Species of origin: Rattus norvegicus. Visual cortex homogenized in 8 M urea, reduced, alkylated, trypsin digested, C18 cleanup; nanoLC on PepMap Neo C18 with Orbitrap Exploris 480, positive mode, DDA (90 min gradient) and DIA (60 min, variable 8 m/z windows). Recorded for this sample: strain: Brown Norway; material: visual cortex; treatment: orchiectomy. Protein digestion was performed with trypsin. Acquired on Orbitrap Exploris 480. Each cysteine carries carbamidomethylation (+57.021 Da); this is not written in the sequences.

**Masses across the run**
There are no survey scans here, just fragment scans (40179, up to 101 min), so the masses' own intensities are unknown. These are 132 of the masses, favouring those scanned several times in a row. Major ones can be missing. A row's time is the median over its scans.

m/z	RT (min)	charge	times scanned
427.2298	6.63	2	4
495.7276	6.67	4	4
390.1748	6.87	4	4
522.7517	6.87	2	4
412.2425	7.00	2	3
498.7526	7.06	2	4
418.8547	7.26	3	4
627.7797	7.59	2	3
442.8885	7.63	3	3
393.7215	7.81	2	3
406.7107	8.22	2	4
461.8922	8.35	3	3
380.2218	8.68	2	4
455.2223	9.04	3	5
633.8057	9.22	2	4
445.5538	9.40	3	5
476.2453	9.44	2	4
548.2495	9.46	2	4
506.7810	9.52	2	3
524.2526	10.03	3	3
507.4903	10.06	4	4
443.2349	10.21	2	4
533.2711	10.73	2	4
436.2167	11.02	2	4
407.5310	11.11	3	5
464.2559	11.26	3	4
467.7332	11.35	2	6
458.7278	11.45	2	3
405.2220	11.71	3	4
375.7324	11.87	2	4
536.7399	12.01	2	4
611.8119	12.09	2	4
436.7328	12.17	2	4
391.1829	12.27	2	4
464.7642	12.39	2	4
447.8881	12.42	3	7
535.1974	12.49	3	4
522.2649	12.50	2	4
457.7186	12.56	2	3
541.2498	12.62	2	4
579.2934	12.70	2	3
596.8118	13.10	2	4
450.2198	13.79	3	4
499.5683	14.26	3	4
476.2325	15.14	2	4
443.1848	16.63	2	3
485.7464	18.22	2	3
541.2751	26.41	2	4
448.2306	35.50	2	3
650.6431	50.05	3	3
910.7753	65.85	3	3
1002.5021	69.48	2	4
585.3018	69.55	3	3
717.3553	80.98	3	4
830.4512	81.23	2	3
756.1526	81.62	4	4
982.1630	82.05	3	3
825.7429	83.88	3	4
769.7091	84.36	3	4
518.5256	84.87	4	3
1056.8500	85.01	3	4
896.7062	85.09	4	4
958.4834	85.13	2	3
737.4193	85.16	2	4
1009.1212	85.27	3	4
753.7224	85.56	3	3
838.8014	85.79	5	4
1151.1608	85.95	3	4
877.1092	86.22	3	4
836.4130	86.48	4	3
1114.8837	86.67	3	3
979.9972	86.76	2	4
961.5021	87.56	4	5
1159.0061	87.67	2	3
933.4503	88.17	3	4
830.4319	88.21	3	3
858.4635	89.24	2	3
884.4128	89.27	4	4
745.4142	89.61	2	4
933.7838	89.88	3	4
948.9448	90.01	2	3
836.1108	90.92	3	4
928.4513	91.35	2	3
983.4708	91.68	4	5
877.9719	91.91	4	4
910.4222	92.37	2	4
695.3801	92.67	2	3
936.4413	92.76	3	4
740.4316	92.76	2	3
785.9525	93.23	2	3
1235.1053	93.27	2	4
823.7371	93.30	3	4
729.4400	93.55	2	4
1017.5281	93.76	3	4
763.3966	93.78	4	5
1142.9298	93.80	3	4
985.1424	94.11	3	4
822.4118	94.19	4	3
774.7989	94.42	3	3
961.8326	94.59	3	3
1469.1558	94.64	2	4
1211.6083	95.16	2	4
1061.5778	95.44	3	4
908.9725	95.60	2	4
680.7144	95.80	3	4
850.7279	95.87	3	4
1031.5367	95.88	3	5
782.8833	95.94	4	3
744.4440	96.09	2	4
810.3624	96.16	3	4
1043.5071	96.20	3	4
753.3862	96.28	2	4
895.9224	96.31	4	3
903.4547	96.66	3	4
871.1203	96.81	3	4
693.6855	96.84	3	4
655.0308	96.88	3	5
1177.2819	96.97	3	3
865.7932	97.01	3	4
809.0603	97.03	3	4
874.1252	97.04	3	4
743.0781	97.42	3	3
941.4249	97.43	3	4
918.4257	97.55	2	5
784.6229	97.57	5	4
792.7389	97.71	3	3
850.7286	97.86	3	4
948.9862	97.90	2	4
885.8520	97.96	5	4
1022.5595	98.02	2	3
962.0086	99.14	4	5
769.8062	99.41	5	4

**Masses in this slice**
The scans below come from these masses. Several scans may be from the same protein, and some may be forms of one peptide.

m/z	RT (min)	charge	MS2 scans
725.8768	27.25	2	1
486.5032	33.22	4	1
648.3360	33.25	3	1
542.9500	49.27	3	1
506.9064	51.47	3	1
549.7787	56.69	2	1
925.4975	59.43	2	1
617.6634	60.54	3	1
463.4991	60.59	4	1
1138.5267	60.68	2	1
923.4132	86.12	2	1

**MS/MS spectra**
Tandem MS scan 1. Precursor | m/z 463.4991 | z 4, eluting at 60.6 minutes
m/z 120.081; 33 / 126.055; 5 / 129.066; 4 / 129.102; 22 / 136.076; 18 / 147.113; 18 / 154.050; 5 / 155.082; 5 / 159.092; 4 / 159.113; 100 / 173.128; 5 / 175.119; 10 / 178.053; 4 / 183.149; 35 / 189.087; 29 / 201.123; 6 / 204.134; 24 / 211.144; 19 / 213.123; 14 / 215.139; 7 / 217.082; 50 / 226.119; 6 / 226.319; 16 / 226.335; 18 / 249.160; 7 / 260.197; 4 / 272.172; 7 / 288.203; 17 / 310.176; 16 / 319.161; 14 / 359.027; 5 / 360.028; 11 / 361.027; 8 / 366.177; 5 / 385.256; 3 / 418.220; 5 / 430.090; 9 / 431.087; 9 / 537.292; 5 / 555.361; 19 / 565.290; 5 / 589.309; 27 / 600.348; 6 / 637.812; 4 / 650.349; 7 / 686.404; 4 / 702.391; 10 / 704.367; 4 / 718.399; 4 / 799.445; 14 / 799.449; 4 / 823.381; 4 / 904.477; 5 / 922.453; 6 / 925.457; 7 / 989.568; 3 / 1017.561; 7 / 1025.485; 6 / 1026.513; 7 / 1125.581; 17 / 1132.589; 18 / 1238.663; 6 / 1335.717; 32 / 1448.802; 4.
Interpretation: SVSELPIVHRDWLN(deam)GK
P(correct): 0.99
Ion assignments: 147.113 y1+, 204.134 y2+, 319.161 y3+, 1026.513 y8+, 1125.581 y9+, 1238.663 y10+, 1335.717 y11+, 1448.802 y12+, 129.102 y1-H2O+, 159.113 a2+, 718.399 PIVHRD internal, 159.092 immonium W

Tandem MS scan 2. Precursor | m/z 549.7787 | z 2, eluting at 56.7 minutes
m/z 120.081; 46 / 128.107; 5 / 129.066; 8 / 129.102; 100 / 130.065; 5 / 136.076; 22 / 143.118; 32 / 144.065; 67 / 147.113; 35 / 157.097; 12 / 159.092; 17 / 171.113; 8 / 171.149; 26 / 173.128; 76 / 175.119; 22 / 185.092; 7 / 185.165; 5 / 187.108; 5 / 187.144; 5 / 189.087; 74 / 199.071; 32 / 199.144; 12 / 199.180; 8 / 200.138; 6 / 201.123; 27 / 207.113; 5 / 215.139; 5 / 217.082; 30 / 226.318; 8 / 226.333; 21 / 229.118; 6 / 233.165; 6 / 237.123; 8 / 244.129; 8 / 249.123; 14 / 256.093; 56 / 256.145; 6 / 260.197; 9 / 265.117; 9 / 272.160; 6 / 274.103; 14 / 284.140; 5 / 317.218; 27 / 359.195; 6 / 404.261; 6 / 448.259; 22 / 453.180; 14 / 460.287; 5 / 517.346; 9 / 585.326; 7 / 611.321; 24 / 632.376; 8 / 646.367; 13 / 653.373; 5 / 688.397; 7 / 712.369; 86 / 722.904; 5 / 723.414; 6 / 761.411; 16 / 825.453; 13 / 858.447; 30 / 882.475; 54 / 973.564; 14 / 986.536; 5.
Interpretation: DTGITYMGIK
P(correct): 0.99
Ion assignments: 147.113 y1+, 260.197 y2+, 317.218 y3+, 448.259 y4+, 611.321 y5+, 712.369 y6+, 825.453 y7+, 882.475 y8+, 217.082 b2+, 274.103 b3+, 129.102 y1-H2O+, 199.071 b2-H2O+, 256.093 b3-H2O+, 189.087 a2+, 272.160 TGI internal, 453.180 TYMG internal, 136.076 immonium Y

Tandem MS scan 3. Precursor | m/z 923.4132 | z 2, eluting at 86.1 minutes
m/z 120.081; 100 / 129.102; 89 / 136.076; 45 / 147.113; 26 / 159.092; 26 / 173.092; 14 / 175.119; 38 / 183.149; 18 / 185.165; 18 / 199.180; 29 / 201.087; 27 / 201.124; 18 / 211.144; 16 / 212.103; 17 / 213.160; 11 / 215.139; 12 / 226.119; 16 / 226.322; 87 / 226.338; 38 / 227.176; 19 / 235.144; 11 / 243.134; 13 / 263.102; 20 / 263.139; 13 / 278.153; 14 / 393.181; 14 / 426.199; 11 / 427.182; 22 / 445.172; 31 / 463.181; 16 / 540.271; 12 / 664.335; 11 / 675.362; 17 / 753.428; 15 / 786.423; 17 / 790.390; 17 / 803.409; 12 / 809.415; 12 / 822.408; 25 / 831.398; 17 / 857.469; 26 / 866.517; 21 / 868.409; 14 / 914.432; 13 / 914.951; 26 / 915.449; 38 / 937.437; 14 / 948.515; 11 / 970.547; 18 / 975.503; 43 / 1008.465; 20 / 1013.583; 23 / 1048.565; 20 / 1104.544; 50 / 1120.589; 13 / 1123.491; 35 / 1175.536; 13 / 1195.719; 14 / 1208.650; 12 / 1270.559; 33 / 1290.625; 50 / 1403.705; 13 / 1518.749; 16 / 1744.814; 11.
Interpretation: EAFDLFDADGTGTIDMK
P(correct): 0.99
Ion assignments: 147.113 y1+, 278.153 y2+, 393.181 y3+, 664.335 y6+, 822.408 y8+, 937.437 y9+, 1008.465 y10+, 1123.491 y11+, 1270.559 y12+, 201.087 b2+, 463.181 b4+, 129.102 y1-H2O+, 445.172 b4-H2O+, 173.092 a2+, 120.081 immonium F

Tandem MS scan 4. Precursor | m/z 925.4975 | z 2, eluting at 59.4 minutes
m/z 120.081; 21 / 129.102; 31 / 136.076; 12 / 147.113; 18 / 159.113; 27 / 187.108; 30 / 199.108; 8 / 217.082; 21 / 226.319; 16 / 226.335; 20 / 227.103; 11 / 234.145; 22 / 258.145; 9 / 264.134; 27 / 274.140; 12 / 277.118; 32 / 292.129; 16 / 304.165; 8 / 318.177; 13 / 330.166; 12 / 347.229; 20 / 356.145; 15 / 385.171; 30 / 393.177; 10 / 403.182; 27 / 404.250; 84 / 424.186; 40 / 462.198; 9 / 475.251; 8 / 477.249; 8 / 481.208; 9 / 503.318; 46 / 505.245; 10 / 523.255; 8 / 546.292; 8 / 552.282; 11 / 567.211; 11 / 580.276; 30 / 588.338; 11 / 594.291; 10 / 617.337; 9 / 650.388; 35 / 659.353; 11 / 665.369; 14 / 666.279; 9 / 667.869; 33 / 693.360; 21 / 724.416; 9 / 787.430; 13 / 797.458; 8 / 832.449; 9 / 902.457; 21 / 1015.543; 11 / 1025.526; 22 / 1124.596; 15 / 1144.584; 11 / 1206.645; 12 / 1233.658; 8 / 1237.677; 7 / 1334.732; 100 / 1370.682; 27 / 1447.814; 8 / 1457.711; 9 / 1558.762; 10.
Compared with scan 1, the neutral mass is about 0.99 Da lighter. The peaks in common include scan 1's y1+. Shifted by that mass: that scan's y3+ to 318.177, y8+ to 1025.526, y9+ to 1124.596, y10+ to 1237.677, y11+ to 1334.732.
Interpretation: SVSELPIVHRDWLNGK
P(correct): 0.99
Ion assignments: 147.113 y1+, 318.177 y3+, 617.337 y5+, 1025.526 y8+, 1124.596 y9+, 1237.677 y10+, 1334.732 y11+, 667.869 y11++, 1447.814 y12+, 724.416 y12++, 832.449 y14++, 187.108 b2+, 274.140 b3+, 403.182 b4+, 1233.658 b11+, 129.102 y1-H2O+, 659.353 y11-NH3++, 385.171 b4-H2O+, 159.113 a2+, 330.166 SEL internal
Probably mixed in: QYTSPEEIDAQLQAEK, charge 2, m/z 925.44; its peaks: 292.129 b2+, 393.177 b3+, 475.251 y4+, 588.338 y5+, 787.430 y7+, 902.457 y8+, 1015.543 y9+, 1144.584 y10+, 1370.682 y12+, 1457.711 y13+, 1558.762 y14+

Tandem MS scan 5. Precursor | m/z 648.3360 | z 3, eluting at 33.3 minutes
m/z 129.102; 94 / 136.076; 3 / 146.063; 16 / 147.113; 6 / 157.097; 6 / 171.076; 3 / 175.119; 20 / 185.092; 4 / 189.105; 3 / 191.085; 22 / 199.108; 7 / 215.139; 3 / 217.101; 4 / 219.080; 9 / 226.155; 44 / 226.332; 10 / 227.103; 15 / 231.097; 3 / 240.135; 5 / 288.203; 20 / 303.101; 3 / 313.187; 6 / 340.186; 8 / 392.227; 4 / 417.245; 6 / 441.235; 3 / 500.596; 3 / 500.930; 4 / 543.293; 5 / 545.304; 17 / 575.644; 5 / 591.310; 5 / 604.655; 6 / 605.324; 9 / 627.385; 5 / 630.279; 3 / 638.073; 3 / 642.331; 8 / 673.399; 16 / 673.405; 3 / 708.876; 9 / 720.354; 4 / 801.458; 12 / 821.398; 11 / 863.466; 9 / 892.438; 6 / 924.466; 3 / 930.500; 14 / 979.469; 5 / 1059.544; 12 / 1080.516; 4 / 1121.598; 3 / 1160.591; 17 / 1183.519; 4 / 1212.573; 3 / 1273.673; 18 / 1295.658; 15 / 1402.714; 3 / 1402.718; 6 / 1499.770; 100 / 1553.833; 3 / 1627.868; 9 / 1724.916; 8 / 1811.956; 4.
Interpretation: MSPKPELTEEQKQEIR
P(correct): 0.99
Ion assignments: 175.119 y1+, 288.203 y2+, 417.245 y3+, 545.304 y4+, 673.399 y5+, 801.458 y6+, 930.500 y7+, 1059.544 y8+, 1160.591 y9+, 1273.673 y10+, 1402.718 y11+, 1499.770 y12+, 1627.868 y13+, 543.293 y13+++, 1724.916 y14+, 575.644 y14+++, 1811.956 y15+, 604.655 y15+++, 219.080 b2+, 392.227 y6-H2O++, 191.085 a2+, 642.331 p-H2O+++, 157.097 SP-CO internal, 185.092 SP internal, 199.108 PE-CO internal, 215.139 LT internal, 226.155 PK internal, 227.103 PE internal, 231.097 TE internal, 313.187 SPK internal, 340.186 PEL internal, 441.235 PELT internal

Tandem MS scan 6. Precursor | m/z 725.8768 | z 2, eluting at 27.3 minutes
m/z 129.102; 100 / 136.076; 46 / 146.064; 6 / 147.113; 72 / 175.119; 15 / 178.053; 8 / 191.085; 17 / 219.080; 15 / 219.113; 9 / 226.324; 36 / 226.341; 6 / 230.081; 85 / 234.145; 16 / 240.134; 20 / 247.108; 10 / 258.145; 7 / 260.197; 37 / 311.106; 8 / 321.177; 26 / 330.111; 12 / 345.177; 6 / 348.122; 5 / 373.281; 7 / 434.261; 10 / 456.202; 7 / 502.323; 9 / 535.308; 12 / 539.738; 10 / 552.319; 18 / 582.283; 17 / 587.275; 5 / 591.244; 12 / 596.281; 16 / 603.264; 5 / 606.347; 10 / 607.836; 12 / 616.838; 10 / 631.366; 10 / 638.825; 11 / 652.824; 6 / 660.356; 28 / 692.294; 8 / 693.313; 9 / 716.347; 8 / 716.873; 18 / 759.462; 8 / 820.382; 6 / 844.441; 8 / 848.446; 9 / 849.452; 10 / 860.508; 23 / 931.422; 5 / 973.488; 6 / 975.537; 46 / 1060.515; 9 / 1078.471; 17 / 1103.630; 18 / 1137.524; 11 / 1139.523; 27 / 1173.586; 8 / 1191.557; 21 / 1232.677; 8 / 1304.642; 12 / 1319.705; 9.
Interpretation: MSEKDTKEEILK
P(correct): 0.99
Ion assignments: 147.113 y1+, 260.197 y2+, 373.281 y3+, 502.323 y4+, 631.366 y5+, 759.462 y6+, 860.508 y7+, 975.537 y8+, 1103.630 y9+, 552.319 y9++, 1232.677 y10+, 616.838 y10++, 1319.705 y11+, 660.356 y11++, 219.080 b2+, 348.122 b3+, 591.244 b5+, 692.294 b6+, 820.382 b7+, 1078.471 b9+, 539.738 b9++, 1191.557 b10+, 596.281 b10++, 1304.642 b11+, 652.824 b11++, 129.102 y1-H2O+, 607.836 y10-H2O++, 330.111 b3-H2O+, 931.422 b8-H2O+, 587.275 b10-H2O++, 191.085 a2+, 716.873 p-H2O++, 240.134 EK-H2O internal, 258.145 EK internal, 345.177 SEK internal
Probably mixed in: YM(ox)CENQATISSK, charge 2, m/z 724.31; its peaks: 234.145 y2+, 311.106 b2+, 321.177 y3+, 434.261 y4+, 535.308 y5+, 606.347 y6+, 848.446 y8+, 1137.524 y10+

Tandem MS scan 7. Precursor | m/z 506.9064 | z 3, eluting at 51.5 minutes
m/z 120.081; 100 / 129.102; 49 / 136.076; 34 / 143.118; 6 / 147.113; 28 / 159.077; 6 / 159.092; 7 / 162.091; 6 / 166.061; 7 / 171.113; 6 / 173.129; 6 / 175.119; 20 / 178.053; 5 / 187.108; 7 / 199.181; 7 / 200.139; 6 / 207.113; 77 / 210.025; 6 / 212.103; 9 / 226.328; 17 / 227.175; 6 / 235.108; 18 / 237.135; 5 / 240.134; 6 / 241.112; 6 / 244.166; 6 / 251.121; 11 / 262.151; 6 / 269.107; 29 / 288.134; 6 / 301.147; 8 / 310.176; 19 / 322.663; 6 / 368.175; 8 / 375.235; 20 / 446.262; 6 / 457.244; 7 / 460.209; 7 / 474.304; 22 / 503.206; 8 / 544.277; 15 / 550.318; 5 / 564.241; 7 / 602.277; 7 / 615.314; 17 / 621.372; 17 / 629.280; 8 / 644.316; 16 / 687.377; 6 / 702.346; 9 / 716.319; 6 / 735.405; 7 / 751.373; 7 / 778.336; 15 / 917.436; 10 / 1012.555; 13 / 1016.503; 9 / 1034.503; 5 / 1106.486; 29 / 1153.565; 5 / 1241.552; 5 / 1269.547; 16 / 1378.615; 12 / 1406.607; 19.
Interpretation: SFMHVNTSASFYK
P(correct): 0.99
Ion assignments: 147.113 y1+, 310.176 y2+, 457.244 y3+, 544.277 y4+, 615.314 y5+, 702.346 y6+, 917.436 y8+, 1016.503 y9+, 1153.565 y10+, 235.108 b2+, 503.206 b4+, 602.277 b5+, 716.319 b6+, 129.102 y1-H2O+, 207.113 a2+, 159.077 SA internal, 237.135 HV internal, 241.112 MH-CO internal, 269.107 MH internal, 368.175 MHV internal, 120.081 immonium F, 136.076 immonium Y
Probably mixed in: RDYEVDGRDYHFVISR, charge 4, m/z 507.50; its peaks: 175.119 y1+, 262.151 y2+, 375.235 y3+, 474.304 y4+, 564.241 b4+, 621.372 y5+, 778.336 b6+, 1106.486 b9+, 1269.547 b10+, 1406.607 b11+

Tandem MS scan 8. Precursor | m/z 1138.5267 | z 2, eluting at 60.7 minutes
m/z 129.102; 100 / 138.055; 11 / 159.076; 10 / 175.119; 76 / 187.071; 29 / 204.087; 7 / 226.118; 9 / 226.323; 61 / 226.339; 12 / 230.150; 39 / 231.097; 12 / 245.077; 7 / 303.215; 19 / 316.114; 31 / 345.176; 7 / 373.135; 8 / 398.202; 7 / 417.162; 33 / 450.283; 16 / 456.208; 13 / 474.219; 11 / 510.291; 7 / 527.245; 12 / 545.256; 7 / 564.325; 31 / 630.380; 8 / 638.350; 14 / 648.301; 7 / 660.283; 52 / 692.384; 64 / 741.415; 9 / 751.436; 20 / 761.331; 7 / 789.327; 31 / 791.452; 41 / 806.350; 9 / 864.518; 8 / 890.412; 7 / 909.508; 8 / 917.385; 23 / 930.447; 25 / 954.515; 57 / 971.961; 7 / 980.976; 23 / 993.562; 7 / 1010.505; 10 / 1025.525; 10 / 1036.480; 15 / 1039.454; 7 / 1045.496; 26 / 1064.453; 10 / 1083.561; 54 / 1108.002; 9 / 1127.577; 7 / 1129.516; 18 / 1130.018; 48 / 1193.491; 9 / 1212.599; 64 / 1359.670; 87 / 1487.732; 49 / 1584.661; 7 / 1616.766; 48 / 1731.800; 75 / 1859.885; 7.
Interpretation: ADETKDEQFEEYVQNFKR
P(correct): 0.99
Ion assignments: 175.119 y1+, 303.215 y2+, 450.283 y3+, 564.325 y4+, 692.384 y5+, 791.452 y6+, 954.515 y7+, 1083.561 y8+, 1212.599 y9+, 1359.670 y10+, 1487.732 y11+, 1616.766 y12+, 1731.800 y13+, 1859.885 y14+, 930.447 y14++, 980.976 y15++, 1045.496 y16++, 187.071 b2+, 316.114 b3+, 417.162 b4+, 545.256 b5+, 660.283 b6+, 789.327 b7+, 917.385 b8+, 1064.453 b9+, 1193.491 b10+, 1584.661 b13+, 971.961 y15-H2O++, 527.245 b5-H2O+, 159.076 a2+, 761.331 a7+, 1129.516 p-H2O++, 1130.018 p-NH3++, 230.150 TK internal, 231.097 ET internal, 245.077 DE internal, 345.176 TKD internal, 373.135 DEQ internal, 474.219 DETK internal

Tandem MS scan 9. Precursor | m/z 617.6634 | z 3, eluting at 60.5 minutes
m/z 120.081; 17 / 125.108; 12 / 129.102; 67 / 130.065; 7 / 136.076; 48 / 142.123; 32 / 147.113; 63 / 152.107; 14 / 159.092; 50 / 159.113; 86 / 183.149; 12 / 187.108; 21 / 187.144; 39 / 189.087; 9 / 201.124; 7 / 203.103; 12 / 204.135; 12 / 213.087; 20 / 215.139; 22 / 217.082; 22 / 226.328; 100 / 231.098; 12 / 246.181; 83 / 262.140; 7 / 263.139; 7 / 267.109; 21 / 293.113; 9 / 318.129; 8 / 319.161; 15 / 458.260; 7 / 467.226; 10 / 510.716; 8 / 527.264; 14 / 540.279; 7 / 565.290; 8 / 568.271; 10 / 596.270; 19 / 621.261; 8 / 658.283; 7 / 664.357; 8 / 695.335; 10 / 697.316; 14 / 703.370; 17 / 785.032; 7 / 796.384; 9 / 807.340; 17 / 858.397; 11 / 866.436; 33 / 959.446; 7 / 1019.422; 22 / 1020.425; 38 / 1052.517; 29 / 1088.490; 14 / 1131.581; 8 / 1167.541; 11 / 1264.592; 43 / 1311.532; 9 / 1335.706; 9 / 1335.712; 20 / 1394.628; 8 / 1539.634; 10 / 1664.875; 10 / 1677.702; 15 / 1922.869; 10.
Interpretation: SVSELPIVHRDWLN(deam)GK
P(correct): 0.25
Ion assignments: 147.113 y1+, 204.135 y2+, 319.161 y3+, 1335.712 y11+, 1664.875 y14+, 187.108 b2+, 129.102 y1-H2O+, 159.113 a2+, 159.092 immonium W

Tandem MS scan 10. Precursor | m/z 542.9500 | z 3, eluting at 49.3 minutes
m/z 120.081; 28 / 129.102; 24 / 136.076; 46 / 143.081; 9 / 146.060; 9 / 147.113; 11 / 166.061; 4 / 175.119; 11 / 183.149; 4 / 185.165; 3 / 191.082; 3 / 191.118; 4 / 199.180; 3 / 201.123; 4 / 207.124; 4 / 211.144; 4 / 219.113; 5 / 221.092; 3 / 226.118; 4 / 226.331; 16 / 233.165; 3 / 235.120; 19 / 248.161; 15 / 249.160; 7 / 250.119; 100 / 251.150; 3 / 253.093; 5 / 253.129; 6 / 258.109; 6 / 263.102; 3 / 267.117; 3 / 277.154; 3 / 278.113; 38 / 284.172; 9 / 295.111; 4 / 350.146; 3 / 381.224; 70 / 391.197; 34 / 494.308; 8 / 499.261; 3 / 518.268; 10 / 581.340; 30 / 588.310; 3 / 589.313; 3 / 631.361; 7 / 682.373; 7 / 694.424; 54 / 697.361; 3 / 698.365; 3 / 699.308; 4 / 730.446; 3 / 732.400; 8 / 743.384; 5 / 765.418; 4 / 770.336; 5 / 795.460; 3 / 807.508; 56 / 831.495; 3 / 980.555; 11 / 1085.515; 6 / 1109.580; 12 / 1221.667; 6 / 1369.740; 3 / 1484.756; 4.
Interpretation: AADFIDQALAHKNGR
P(correct): 0.90
Ion assignments: 175.119 y1+, 682.373 y6+, 795.460 y7+, 1109.580 y10+, 1369.740 y12+, 1484.756 y13+, 143.081 b2+, 258.109 b3+, 518.268 b5+, 120.081 immonium F
Probably mixed in: NYLLSLPHK, charge 2, m/z 542.81; its peaks: 147.113 y1+, 278.113 b2+, 284.172 y2+, 381.224 y3+, 391.197 b3+, 494.308 y4+, 581.340 y5+, 694.424 y6+, 807.508 y7+

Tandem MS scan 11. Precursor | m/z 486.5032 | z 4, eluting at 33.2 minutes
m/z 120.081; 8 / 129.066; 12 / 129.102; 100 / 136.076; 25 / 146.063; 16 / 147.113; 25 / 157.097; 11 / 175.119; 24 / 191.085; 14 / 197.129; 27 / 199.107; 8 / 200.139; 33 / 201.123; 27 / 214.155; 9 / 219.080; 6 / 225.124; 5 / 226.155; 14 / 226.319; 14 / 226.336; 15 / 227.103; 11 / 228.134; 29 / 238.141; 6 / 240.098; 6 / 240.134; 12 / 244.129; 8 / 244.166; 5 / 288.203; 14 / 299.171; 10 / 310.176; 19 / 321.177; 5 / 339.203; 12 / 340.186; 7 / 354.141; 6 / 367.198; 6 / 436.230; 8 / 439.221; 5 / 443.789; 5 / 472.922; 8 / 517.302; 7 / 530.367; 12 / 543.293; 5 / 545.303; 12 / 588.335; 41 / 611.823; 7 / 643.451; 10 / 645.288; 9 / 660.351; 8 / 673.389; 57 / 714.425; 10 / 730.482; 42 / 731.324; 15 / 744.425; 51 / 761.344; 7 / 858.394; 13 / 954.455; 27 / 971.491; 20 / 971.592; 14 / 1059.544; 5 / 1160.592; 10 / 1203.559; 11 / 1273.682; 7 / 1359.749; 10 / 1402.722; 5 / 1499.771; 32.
Same neutral mass as scan 5, at another charge and at about the same time. Recurring here: that scan's y2+, y4+, y8+, y9+, y10+, y11+, y12+ and y13+++.
Interpretation: MSPKPELTEEQKQEIR
P(correct): 0.99
Ion assignments: 175.119 y1+, 288.203 y2+, 545.303 y4+, 1059.544 y8+, 1160.592 y9+, 1273.682 y10+, 1402.722 y11+, 1499.771 y12+, 543.293 y13+++, 219.080 b2+, 191.085 a2+
Probably mixed in: SGVSLAALKK, charge 2, m/z 487.31; its peaks: 147.113 y1+, 244.129 b3+, 530.367 y5+, 643.451 y6+, 730.482 y7+

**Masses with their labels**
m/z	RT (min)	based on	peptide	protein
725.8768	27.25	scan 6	MSEKDTKEEILK	Cetn2
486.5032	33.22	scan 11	MSPKPELTEEQKQEIR	Cetn2
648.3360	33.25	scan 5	MSPKPELTEEQKQEIR	Cetn2
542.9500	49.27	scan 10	AADFIDQALAHKNGR	Dusp3
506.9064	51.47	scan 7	SFMHVNTSASFYK	Dusp3
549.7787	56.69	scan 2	DTGITYMGIK	Dusp3
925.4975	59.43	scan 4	SVSELPIVHRDWLNGK	Igg-2a
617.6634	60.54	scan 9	SVSELPIVHRDWLN(deam)GK (only a guess)	Igg-2a, if the peptide is right
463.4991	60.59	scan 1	SVSELPIVHRDWLN(deam)GK	Igg-2a
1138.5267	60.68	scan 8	ADETKDEQFEEYVQNFKR	Amph
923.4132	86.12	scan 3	EAFDLFDADGTGTIDMK	Cetn2

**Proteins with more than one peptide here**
- Scans 2, 7 and 10: 3 peptides of Dual specificity protein phosphatase (Dusp3, A0ABK0LDS2). These scans cover residues 93-115 and 131-145 of its 212 residues.
- Scans 3, 5, 6 and 11: 3 peptides of Centrin 2 (Cetn2, G3V9W0). These scans cover residues 182-214 and 260-271 of its 335 residues.